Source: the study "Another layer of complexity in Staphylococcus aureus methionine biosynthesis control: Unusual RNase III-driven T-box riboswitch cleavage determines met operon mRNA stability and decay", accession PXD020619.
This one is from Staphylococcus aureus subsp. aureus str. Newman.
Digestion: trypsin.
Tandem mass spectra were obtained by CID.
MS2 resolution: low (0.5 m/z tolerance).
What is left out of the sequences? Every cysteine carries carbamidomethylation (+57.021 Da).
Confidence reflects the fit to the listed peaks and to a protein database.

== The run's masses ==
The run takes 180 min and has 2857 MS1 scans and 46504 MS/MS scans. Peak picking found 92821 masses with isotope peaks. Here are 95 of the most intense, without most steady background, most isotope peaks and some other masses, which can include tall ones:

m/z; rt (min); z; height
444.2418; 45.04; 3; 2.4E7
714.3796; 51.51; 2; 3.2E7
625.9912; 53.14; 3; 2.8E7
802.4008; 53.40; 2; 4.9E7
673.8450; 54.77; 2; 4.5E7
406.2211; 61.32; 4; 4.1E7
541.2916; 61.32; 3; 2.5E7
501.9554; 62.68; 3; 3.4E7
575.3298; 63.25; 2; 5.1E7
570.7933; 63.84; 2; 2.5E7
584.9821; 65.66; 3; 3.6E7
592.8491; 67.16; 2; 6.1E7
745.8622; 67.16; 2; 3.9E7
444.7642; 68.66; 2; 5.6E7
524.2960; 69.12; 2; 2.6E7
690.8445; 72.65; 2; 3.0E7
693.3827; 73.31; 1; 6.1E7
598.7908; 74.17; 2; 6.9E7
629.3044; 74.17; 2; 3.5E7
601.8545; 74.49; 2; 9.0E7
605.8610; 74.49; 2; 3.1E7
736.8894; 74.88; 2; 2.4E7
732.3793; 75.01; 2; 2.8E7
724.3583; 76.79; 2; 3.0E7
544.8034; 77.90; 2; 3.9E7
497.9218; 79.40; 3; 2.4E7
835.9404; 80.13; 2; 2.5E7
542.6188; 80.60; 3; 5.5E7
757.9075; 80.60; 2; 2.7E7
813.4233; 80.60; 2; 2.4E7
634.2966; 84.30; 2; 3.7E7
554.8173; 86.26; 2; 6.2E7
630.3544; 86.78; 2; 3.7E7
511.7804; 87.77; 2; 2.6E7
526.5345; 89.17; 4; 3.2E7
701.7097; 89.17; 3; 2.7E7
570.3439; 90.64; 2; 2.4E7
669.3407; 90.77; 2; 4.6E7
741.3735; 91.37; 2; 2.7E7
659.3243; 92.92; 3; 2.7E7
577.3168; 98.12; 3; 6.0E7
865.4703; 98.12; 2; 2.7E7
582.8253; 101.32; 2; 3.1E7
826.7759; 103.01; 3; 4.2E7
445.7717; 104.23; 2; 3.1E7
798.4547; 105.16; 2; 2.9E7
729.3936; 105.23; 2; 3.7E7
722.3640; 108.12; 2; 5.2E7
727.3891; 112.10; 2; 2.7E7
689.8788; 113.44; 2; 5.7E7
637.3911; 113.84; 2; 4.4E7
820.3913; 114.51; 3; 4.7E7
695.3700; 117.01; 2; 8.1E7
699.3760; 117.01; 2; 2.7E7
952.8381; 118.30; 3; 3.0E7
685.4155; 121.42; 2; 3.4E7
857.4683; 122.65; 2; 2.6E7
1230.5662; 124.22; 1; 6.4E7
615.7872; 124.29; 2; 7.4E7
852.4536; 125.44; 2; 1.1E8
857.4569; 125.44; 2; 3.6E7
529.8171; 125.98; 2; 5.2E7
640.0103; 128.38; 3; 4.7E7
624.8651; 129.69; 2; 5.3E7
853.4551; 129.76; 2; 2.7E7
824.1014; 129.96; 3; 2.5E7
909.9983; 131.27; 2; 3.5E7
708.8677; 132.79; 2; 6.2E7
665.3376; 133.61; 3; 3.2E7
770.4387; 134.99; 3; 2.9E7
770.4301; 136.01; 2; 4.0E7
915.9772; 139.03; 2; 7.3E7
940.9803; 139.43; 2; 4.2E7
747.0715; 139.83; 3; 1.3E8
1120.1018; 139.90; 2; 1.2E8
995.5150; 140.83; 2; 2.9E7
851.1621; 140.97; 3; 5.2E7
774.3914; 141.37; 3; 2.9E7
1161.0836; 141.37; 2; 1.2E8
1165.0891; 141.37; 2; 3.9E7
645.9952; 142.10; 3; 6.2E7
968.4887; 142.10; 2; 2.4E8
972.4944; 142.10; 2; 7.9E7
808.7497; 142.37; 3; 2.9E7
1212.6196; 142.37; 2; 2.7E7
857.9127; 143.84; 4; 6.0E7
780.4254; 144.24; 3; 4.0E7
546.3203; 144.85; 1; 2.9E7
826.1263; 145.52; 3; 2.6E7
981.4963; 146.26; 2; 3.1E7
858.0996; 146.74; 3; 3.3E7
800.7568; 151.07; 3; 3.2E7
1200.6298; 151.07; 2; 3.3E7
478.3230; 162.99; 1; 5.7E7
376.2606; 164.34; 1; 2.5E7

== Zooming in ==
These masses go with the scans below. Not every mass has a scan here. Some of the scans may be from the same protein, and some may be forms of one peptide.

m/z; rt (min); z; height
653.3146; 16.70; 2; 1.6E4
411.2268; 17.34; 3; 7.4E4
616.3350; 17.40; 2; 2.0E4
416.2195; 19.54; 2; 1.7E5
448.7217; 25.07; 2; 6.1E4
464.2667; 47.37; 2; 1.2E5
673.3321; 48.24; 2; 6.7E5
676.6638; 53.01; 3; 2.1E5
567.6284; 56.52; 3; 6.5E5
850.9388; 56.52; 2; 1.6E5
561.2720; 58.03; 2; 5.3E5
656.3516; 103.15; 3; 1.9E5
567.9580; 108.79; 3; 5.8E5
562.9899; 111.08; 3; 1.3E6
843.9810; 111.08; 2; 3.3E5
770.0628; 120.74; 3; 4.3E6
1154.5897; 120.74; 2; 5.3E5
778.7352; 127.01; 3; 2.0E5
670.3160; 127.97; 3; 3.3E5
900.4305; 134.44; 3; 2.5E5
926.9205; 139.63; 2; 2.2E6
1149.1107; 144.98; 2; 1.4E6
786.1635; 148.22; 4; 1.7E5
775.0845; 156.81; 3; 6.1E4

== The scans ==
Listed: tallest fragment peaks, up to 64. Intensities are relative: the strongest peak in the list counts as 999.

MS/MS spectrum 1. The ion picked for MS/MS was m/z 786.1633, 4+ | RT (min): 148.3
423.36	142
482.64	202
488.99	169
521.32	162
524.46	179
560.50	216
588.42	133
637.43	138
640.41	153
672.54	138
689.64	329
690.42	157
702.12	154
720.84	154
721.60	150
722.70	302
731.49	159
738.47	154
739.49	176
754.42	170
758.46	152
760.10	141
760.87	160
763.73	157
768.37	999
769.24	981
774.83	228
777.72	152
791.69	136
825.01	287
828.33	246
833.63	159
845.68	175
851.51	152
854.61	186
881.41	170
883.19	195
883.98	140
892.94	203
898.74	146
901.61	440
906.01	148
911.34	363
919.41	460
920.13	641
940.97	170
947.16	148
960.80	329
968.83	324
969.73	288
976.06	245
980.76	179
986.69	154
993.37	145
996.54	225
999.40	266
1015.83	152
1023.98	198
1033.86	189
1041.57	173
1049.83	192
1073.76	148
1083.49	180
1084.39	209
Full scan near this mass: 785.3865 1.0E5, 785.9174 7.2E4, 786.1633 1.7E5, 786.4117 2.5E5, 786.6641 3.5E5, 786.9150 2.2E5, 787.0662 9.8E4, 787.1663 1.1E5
Rank 1: ANPQILTLLLQVMDDGNLTDGQGNVINFK, 0.90
Matched peaks: 521.32 = y4; 968.83 = y18^2+; 637.43 = b6; 738.47 = b7; 851.51 = b8; 1083.49 = b20^2+; 901.61 = y8-H2O; 833.63 = b15^2+ or b8-H2O; 919.41 = y8 or y17^2+

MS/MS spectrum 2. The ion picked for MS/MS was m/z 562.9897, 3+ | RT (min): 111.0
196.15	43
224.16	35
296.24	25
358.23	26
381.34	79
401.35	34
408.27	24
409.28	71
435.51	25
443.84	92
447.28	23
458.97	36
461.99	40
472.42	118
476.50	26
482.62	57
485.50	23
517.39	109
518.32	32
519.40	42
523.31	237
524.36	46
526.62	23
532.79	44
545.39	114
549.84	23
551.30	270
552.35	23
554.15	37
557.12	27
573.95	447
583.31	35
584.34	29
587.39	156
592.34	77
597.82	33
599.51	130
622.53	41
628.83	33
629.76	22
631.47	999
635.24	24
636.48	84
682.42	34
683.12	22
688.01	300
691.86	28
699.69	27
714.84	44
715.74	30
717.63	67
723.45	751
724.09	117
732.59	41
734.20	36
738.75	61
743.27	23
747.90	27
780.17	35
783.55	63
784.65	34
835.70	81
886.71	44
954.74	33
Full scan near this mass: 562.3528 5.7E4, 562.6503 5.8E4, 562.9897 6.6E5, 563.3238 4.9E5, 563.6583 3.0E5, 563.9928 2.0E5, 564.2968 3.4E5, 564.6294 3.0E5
Rank 1: QLAIDLFGNKDALIR, 0.99
Matched peaks: 472.42 = y4; 587.39 = y5; 443.84 = y8^2+; 517.39 = y9^2+; 573.95 = y10^2+; 631.47 = y11^2+; 688.01 = y12^2+; 723.45 = y13^2+; 551.30 = b10^2+; 224.16 = b2-H2O; 408.27 = b4-H2O; 409.28 = b4-NH3; 523.31 = b5-H2O; 636.48 = b6-H2O; 599.51 = b11-H2O^2+

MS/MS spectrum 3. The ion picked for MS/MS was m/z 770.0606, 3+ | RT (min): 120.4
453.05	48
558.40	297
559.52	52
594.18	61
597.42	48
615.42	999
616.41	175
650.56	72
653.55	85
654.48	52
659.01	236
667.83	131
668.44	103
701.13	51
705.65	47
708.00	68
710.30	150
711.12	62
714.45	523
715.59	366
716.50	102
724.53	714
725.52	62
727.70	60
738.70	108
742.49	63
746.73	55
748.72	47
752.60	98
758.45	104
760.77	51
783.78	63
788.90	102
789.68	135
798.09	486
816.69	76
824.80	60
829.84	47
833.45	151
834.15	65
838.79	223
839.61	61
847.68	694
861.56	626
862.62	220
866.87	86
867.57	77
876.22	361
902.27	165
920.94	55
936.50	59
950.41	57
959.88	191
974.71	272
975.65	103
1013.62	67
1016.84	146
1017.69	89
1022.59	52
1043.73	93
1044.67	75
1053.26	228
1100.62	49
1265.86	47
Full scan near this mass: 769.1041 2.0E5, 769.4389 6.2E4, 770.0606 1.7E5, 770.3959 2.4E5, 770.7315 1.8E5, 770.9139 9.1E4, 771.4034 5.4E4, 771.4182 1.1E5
Rank 1: AGFDDGNRPIGSFLFVGPTGVGK, 0.99
Matched peaks: 558.40 = y6; 615.42 = y7; 714.45 = y8; 861.56 = y9; 974.71 = y10; 1265.86 = y13; 738.70 = y15^2+; 816.69 = y16^2+; 902.27 = y18^2+; 959.88 = y19^2+; 833.45 = b8; 1100.62 = b11; 667.83 = b13^2+; 724.53 = b14^2+; 798.09 = b15^2+; 847.68 = b16^2+; 876.22 = b17^2+; 1053.26 = b21^2+; 597.42 = y7-H2O; 659.01 = b13-H2O^2+; 788.90 = b15-H2O^2+; 559.52 = y6 iso1; 616.41 = y7 iso1; 862.62 = y9 iso1; 975.65 = y10 iso1

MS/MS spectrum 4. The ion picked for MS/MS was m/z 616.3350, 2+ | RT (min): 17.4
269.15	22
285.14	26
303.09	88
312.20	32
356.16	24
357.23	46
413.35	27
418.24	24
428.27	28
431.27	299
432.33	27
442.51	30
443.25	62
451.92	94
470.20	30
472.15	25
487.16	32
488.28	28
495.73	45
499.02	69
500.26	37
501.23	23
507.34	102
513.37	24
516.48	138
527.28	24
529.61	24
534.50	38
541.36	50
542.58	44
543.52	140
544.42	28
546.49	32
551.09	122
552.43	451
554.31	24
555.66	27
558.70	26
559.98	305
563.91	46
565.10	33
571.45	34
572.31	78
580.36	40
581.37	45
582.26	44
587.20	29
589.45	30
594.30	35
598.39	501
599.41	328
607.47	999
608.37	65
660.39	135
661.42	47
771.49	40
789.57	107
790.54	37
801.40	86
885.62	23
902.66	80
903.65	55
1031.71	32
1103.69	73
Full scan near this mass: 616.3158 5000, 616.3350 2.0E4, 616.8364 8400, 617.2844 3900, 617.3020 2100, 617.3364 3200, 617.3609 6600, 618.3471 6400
Rank 1: ISELENDKRK, 0.99
Matched peaks: 303.09 = y2; 431.27 = y3; 546.49 = y4; 660.39 = y5; 789.57 = y6; 451.92 = y7^2+; 516.48 = y8^2+; 559.98 = y9^2+; 443.25 = b4; 572.31 = b5; 801.40 = b7; 543.52 = b9^2+; 413.35 = y3-H2O; 771.49 = y6-H2O; 507.34 = y8-H2O^2+; 551.09 = y9-H2O^2+; 312.20 = b3-H2O; 554.31 = b5-H2O; 607.47 = prec-H2O^2+; 432.33 = y3 iso1; 661.42 = y5 iso1; 790.54 = y6 iso1

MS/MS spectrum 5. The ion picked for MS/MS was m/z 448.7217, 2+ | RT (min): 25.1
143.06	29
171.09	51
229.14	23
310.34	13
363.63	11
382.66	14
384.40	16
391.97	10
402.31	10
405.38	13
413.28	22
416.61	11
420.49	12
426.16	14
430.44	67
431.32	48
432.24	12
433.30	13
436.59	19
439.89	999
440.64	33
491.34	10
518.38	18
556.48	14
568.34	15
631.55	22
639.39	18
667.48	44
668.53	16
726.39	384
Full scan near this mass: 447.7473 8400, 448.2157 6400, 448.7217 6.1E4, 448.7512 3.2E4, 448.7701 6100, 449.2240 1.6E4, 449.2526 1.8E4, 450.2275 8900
Rank 1: AVSAEEYK, 0.99
Matched peaks: 726.39 = y6; 413.28 = y7^2+; 171.09 = b2; 143.06 = a2; 430.44 = a5; 439.89 = prec-H2O^2+

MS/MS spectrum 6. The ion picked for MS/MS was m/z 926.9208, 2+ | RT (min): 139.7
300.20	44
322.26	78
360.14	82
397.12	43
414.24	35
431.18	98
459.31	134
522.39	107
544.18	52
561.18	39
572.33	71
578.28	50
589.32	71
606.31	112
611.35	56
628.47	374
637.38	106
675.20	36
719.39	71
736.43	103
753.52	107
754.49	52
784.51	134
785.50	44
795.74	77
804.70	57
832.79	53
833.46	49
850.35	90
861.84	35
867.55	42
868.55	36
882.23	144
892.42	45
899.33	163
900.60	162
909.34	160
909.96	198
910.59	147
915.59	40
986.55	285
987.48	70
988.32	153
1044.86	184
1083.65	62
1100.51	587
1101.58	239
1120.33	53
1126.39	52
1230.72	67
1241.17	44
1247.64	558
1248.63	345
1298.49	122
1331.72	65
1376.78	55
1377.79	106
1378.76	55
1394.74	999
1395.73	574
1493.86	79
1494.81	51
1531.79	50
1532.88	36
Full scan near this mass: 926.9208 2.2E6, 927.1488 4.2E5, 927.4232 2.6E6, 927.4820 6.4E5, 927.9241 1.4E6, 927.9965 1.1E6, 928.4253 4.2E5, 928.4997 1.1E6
Rank 1: MNNVFFNSDFDSIFR, 0.99
Matched peaks: 322.26 = y2; 522.39 = y4; 637.38 = y5; 784.51 = y6; 899.33 = y7; 986.55 = y8; 1100.51 = y9; 1247.64 = y10; 1394.74 = y11; 1493.86 = y12; 804.70 = y13^2+; 360.14 = b3; 459.31 = b4; 606.31 = b5; 753.52 = b6; 867.55 = b7; 1331.72 = b11; 1531.79 = b13; 1083.65 = y9-NH3; 1230.72 = y10-NH3; 1376.78 = y11-H2O; 1377.79 = y11-NH3; 589.32 = b5-NH3; 736.43 = b6-NH3; 850.35 = b7-NH3; 431.18 = a4; 578.28 = a5; 754.49 = b6 iso1; 785.50 = y6 iso1; 987.48 = y8 iso1; 1101.58 = y9 iso1; 1248.63 = y10 iso1; 1378.76 = y11-NH3 iso1; 1395.73 = y11 iso1; 1494.81 = y12 iso1; 1532.88 = b13 iso1

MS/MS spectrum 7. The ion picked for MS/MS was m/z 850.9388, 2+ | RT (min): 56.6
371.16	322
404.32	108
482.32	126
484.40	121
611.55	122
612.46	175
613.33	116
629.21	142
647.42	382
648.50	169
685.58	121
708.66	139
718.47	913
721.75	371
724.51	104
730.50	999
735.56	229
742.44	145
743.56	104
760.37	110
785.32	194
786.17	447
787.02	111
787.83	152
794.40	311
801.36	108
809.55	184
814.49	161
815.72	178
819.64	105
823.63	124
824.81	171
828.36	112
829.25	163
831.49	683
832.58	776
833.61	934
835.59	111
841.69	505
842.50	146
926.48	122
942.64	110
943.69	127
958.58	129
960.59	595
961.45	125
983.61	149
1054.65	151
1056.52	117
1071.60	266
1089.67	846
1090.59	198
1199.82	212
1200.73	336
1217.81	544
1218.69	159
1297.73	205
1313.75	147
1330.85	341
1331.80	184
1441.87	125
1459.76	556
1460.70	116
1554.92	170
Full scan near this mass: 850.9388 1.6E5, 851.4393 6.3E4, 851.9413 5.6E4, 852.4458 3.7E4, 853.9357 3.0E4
Rank 1: LQELQEELANEKEK, 0.99
Matched peaks: 404.32 = y3; 647.42 = y5; 718.47 = y6; 831.49 = y7; 960.59 = y8; 1089.67 = y9; 1217.81 = y10; 1330.85 = y11; 1459.76 = y12; 730.50 = y12^2+; 794.40 = y13^2+; 371.16 = b3; 484.40 = b4; 612.46 = b5; 983.61 = b8; 1054.65 = b9; 1297.73 = b11; 1554.92 = b13; 814.49 = y7-NH3; 1071.60 = y9-H2O; 1313.75 = y11-NH3; 724.51 = b6-NH3; 841.69 = prec-H2O^2+; 648.50 = y5 iso1; 961.45 = y8 iso1; 1090.59 = y9 iso1; 1218.69 = y10 iso1; 1331.80 = y11 iso1; 1460.70 = y12 iso1

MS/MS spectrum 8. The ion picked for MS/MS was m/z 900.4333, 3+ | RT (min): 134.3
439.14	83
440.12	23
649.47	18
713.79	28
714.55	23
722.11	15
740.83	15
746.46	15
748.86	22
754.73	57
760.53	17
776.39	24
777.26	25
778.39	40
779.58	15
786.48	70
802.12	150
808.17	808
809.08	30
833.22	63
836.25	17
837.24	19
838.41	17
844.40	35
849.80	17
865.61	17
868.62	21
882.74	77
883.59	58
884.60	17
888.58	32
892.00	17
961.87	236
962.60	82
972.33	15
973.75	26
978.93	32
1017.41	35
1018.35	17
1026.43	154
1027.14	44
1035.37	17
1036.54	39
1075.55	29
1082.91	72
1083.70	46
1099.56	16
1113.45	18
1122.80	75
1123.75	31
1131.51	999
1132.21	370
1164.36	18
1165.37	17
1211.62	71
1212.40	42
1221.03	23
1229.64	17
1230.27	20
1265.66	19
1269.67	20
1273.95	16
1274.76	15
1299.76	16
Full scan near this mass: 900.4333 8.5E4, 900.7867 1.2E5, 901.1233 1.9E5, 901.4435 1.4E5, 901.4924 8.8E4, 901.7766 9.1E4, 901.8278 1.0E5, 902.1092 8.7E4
Rank 1: YDCPLETGVIAYLEGNGSHTIAYR, 0.90
Matched peaks: 1075.55 = y10; 776.39 = y14^2+; 882.74 = y16^2+; 1026.43 = y19^2+; 1131.51 = y21^2+; 808.17 = y22^3+; 439.14 = b3; 778.39 = b6; 802.12 = y22-H2O^3+ or y22-NH3^3+; 961.87 = y18^2+ or b18-H2O^2+; 440.12 = b3 iso1; 779.58 = b6 iso1

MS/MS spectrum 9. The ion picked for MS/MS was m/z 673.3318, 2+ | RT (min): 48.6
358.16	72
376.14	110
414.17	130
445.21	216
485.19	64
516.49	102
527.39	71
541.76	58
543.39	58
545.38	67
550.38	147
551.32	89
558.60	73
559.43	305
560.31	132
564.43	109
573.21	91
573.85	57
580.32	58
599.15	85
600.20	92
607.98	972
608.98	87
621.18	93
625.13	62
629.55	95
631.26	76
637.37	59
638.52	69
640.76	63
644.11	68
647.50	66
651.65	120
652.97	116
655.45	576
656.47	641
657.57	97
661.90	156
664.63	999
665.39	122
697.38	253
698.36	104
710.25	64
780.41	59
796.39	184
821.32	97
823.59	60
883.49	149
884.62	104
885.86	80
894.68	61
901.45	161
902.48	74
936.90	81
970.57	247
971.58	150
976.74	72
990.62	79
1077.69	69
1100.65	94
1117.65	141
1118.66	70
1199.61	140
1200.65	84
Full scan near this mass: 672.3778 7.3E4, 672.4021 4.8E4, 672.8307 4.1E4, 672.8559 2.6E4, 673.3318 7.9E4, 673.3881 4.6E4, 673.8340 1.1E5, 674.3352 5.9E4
Rank 1: MPFSSVHDAQVK, 0.99
Matched peaks: 560.31 = y5; 697.38 = y6; 796.39 = y7; 883.49 = y8; 970.57 = y9; 1117.65 = y10; 559.43 = y10^2+; 607.98 = y11^2+; 376.14 = b3; 901.45 = b8; 1199.61 = b11; 543.39 = y5-NH3; 358.16 = b3-H2O; 631.26 = b6-H2O; 445.21 = b4-H2O or y4; 550.38 = b5 or y10-H2O^2+; 1100.65 = b10 or y10-NH3; 664.63 = prec-H2O^2+; 698.36 = y6 iso1; 884.62 = y8 iso1; 902.48 = b8 iso1; 971.58 = y9 iso1; 1118.66 = y10 iso1; 1200.65 = b11 iso1

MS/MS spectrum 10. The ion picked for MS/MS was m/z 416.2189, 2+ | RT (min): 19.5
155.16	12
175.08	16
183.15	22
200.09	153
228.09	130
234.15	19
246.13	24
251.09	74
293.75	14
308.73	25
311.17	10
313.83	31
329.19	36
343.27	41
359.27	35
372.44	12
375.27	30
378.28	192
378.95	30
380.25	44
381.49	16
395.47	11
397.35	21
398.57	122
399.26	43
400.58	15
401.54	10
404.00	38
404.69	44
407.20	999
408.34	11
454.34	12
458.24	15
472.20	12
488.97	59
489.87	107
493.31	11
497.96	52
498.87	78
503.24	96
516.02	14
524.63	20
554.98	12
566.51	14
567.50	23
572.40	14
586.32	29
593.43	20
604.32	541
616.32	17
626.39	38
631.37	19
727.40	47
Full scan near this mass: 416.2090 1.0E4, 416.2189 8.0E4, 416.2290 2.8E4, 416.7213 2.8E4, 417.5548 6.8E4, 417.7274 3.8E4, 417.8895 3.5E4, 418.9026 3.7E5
Rank 1: NLTQEAR, 0.99
Matched peaks: 246.13 = y2; 375.27 = y3; 503.24 = y4; 604.32 = y5; 359.27 = y6^2+; 228.09 = b2; 329.19 = b3; 200.09 = a2; 407.20 = prec-H2O^2+

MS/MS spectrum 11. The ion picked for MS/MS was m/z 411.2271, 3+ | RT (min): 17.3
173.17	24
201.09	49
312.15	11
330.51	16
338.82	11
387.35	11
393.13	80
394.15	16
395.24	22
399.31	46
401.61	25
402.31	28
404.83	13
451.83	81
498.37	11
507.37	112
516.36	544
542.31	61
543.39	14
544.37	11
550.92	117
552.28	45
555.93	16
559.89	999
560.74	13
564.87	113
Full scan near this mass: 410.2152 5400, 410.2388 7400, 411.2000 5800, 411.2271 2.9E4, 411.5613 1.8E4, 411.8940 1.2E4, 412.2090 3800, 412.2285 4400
Same neutral mass as scan 4, in a different charge state and at about the same time. Recurring here: that scan's y7^2+, y8^2+ and y9^2+.
Rank 1: ISELENDKRK, 0.99
Matched peaks: 395.24 = y6^2+; 451.83 = y7^2+; 516.36 = y8^2+; 559.89 = y9^2+; 201.09 = b2; 507.37 = y8-H2O^2+; 550.92 = y9-H2O^2+; 173.17 = a2

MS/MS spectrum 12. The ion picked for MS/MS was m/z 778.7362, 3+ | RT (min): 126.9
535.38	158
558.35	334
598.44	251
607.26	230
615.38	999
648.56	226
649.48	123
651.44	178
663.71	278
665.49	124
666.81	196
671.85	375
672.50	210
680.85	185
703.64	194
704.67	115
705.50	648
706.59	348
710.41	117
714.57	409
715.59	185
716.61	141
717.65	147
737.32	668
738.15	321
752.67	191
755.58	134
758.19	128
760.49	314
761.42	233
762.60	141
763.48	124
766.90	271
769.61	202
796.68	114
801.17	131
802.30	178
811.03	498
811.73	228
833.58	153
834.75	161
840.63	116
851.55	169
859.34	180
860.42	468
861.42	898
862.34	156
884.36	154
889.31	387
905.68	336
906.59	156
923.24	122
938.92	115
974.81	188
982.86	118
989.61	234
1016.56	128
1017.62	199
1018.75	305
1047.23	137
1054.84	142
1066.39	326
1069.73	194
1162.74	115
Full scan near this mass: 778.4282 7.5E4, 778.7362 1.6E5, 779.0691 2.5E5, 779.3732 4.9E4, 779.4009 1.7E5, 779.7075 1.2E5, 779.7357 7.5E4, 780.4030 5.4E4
Rank 1: [Delta:H(2)C(2)]-AGFDDGNRPIGSFLFVGPTGVGK, 0.50
Matched peaks: 558.35 = y6; 615.38 = y7; 714.57 = y8; 861.42 = y9; 859.34 = b8; 535.38 = b10^2+; 607.26 = b12^2+; 737.32 = b14^2+; 811.03 = b15^2+; 860.42 = b16^2+; 889.31 = b17^2+; 1016.56 = b20^2+; 1066.39 = b21^2+; 598.44 = b12-H2O^2+ or y7-NH3; 715.59 = y8 iso1; 862.34 = y9 iso1

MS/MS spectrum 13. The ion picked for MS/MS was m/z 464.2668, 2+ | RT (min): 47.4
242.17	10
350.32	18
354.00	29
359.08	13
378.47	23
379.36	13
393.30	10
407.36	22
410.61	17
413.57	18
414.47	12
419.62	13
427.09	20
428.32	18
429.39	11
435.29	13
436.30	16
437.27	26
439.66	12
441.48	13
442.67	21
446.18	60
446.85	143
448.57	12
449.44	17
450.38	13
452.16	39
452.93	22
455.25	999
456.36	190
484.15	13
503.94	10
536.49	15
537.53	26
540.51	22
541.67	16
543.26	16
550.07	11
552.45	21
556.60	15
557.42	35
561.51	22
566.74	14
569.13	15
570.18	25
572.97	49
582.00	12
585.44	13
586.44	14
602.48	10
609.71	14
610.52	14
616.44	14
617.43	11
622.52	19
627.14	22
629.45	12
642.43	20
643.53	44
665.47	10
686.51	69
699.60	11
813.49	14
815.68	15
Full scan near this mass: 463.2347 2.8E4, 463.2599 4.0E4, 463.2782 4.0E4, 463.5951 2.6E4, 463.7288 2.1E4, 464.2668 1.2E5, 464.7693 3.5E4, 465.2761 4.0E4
Rank 1: QIETPLAR, 0.45
Matched peaks: 557.42 = y5; 686.51 = y6; 540.51 = y5-NH3; 552.45 = b5-NH3; 455.25 = prec-H2O^2+

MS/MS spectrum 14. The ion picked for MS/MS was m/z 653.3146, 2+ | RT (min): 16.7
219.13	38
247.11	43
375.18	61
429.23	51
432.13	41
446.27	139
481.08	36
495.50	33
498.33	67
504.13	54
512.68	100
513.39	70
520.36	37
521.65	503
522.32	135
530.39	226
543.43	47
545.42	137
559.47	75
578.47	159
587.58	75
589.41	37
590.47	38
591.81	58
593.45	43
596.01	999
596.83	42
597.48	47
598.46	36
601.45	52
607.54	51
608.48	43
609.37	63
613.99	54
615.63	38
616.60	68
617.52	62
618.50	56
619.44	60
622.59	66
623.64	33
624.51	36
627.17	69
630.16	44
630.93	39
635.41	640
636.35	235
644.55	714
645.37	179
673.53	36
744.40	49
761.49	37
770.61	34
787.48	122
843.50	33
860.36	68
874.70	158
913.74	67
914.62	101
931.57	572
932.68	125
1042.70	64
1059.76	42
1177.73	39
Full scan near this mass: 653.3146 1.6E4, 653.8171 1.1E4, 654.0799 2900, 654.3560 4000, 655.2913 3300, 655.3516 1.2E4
Rank 1: DMQGSNQVGNKK, 0.99
Matched peaks: 446.27 = y4; 545.42 = y5; 673.53 = y6; 787.48 = y7; 874.70 = y8; 931.57 = y9; 530.39 = y10^2+; 596.01 = y11^2+; 247.11 = b2; 375.18 = b3; 432.13 = b4; 860.36 = b8; 914.62 = y9-NH3; 744.40 = b7-NH3; 219.13 = a2; 644.55 = prec-H2O^2+; 932.68 = y9 iso1

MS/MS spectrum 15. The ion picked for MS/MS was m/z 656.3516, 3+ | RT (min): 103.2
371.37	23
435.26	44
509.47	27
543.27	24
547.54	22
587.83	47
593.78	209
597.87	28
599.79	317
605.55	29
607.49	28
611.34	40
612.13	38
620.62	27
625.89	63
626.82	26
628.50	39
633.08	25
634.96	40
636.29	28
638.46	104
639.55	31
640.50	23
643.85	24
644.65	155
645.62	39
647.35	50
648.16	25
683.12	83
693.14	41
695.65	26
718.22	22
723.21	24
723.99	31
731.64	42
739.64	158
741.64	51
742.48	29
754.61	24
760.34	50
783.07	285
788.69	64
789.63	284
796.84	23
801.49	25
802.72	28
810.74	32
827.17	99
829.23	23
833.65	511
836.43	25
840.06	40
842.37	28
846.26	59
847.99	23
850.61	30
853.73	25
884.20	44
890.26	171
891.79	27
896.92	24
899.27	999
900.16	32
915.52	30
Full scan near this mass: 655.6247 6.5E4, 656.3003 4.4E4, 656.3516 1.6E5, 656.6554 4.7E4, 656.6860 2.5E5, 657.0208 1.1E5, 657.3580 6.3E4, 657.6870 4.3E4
Rank 1: AVMTSLNAYFKPEILNR, 0.99
Matched peaks: 644.65 = y5; 741.64 = y6; 683.12 = y11^2+; 739.64 = y12^2+; 783.07 = y13^2+; 833.65 = y14^2+; 899.27 = y15^2+; 599.79 = y15^3+; 788.69 = b8; 890.26 = y15-H2O^2+; 645.62 = y5 iso1; 742.48 = y6 iso1

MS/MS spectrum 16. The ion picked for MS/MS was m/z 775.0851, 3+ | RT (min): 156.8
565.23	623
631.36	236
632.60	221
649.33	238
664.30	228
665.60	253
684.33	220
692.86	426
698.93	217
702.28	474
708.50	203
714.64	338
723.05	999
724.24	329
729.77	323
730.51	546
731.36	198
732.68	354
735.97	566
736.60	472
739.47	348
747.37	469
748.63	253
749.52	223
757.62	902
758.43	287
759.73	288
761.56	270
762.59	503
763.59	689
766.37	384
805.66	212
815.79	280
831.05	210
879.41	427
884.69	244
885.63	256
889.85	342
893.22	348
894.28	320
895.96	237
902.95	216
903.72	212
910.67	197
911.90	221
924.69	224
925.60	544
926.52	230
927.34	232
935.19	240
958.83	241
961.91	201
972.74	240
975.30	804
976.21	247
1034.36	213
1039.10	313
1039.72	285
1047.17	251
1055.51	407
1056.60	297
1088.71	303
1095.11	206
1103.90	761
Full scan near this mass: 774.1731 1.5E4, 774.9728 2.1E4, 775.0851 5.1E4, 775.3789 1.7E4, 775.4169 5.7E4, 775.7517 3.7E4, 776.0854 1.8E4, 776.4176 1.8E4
Rank 1: [Delta:H(2)C(2)]-VLINVVNFYENLLNNYKEV, 0.35
Matched peaks: 766.37 = y6; 879.41 = y7; 565.23 = b5; 664.30 = b6; 925.60 = b8; 1088.71 = b9; 723.05 = b12^2+; 975.30 = b16^2+; 1039.10 = b17^2+; 1103.90 = b18^2+; 926.52 = b8 iso1

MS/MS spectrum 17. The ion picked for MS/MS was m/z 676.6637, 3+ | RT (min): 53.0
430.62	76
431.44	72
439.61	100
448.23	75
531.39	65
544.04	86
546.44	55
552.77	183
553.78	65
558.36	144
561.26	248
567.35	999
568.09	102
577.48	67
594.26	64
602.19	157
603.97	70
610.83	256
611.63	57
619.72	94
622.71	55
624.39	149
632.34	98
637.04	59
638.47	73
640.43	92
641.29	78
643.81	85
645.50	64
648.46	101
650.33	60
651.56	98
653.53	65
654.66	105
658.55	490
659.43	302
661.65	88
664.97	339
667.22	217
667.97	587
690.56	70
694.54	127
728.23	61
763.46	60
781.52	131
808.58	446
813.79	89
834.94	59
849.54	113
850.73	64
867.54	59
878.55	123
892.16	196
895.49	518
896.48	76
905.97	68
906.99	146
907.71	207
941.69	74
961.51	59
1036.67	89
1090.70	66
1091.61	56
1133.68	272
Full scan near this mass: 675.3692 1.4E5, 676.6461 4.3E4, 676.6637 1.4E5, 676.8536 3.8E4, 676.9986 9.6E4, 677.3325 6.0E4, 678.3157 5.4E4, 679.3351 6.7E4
Rank 1: GGNHVTSQNPEVNYEALAK, 0.99
Matched peaks: 531.39 = y5; 694.54 = y6; 808.58 = y7; 907.71 = y8; 1036.67 = y9; 1133.68 = y10; 567.35 = y10^2+; 624.39 = y11^2+; 653.53 = b7; 781.52 = b8; 895.49 = b9; 561.26 = b11^2+; 610.83 = b12^2+; 667.97 = b13^2+; 849.54 = b16^2+; 905.97 = b17^2+; 941.69 = b18^2+; 763.46 = b8-H2O; 878.55 = b9-NH3; 896.48 = b9 iso1

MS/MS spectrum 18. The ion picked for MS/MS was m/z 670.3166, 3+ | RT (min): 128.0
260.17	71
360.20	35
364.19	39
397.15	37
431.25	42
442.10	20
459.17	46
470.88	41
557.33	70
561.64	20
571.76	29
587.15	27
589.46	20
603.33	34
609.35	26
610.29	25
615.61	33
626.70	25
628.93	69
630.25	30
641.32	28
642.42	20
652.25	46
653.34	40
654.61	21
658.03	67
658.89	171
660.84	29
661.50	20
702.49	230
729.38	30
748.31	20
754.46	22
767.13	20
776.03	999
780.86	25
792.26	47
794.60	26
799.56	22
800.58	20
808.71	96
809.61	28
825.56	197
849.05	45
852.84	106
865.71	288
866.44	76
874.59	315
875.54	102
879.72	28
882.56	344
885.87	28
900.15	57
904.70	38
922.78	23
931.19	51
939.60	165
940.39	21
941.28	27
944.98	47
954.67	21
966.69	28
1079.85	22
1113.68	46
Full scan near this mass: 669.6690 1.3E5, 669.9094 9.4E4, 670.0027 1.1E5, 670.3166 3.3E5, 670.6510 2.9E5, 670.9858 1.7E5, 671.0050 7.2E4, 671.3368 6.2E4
Compared with scan 6, the neutral mass is about 156.10 Da heavier. The peaks in common include scan 6's b3 and b4. Moved by the same mass, divided by the ion's charge: that scan's y13^2+ to 882.56 (y14^2+ here).
Rank 1: MNNVFFNSDFDSIFRR, 0.99
Matched peaks: 571.76 = y9^2+; 628.93 = y10^2+; 702.49 = y11^2+; 776.03 = y12^2+; 825.56 = y13^2+; 882.56 = y14^2+; 939.60 = y15^2+; 360.20 = b3; 459.17 = b4

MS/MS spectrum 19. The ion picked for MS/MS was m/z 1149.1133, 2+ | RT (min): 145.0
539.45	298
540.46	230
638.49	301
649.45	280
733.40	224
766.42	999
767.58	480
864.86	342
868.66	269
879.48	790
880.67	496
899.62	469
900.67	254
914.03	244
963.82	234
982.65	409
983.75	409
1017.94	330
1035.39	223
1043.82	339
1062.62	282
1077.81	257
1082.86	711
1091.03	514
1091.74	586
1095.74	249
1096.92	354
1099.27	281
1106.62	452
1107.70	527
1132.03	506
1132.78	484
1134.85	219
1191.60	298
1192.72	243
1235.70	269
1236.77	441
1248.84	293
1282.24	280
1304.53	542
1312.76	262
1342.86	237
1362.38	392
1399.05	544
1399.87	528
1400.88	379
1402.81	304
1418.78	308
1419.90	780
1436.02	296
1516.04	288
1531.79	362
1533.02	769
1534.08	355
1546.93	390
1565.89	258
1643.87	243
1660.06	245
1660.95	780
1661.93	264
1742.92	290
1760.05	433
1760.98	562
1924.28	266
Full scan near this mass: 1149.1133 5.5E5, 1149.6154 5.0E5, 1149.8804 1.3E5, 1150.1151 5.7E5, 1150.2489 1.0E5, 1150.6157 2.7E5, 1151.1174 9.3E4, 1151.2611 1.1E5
Rank 1: VLINVVNFYENLLNNYKEV, 0.99
Matched peaks: 766.42 = y6; 879.48 = y7; 1106.62 = y9; 1235.70 = y10; 539.45 = b5; 638.49 = b6; 899.62 = b8; 1062.62 = b9; 1191.60 = b10; 1418.78 = b12; 1531.79 = b13; 1760.05 = b15; 1742.92 = b15-NH3; 767.58 = y6 iso1; 880.67 = y7 iso1; 900.67 = b8 iso1; 1192.72 = b10 iso1; 1760.98 = b15 iso1

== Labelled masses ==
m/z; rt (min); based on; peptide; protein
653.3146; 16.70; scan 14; DMQGSNQVGNKK; clpL
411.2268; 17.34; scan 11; ISELENDKRK; clpL
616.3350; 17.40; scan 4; ISELENDKRK; clpL
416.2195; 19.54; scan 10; NLTQEAR; clpL
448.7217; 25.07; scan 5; AVSAEEYK; clpL
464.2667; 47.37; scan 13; QIETPLAR (only a guess); clpB, if the peptide is right
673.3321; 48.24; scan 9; MPFSSVHDAQVK; Uncharacterized protein (A0A0H3KIR9)
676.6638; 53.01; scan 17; GGNHVTSQNPEVNYEALAK; clpB
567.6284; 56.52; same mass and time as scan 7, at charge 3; LQELQEELANEKEK; clpB
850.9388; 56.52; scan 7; LQELQEELANEKEK; clpB
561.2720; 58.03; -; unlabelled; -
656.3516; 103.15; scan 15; AVMTSLNAYFKPEILNR; a variant or close relative of clpB
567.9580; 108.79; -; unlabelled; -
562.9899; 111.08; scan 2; QLAIDLFGNKDALIR; clpL
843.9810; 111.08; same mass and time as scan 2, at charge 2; QLAIDLFGNKDALIR; clpL
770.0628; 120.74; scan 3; AGFDDGNRPIGSFLFVGPTGVGK; clpL
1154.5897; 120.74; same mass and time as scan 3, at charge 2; AGFDDGNRPIGSFLFVGPTGVGK; clpL
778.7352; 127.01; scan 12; [Delta:H(2)C(2)]-AGFDDGNRPIGSFLFVGPTGVGK (only a guess); clpL, if the peptide is right
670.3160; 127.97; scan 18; MNNVFFNSDFDSIFRR; a variant or close relative of clpL
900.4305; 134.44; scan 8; YDCPLETGVIAYLEGNGSHTIAYR; SAV1398
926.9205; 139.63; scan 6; MNNVFFNSDFDSIFR; a variant or close relative of clpL
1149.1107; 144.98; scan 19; VLINVVNFYENLLNNYKEV; a variant or close relative of SAV1398
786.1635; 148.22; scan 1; ANPQILTLLLQVMDDGNLTDGQGNVINFK; clpL
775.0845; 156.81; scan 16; [Delta:H(2)C(2)]-VLINVVNFYENLLNNYKEV (only a guess); a variant or close relative of SAV1398, if the peptide is right

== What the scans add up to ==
- Scans 1, 2, 3, 4, 5, 6, 10, 11, 14 and 18: 9 peptides of ATP-dependent Clp protease ATP-binding subunit ClpL (clpL, Q99R88) or of its close relatives. Scan 12 may belong here too.
- Scans 7, 15 and 17: 3 peptides of Chaperone protein ClpB (clpB, Q99VB5) or of its close relatives. Scan 13 may belong here too.
- Scans 8 and 19: 2 peptides of Uncharacterized hydrolase SAV1398 (SAV1398, Q99U87) or of its close relatives. Scan 16 may belong here too.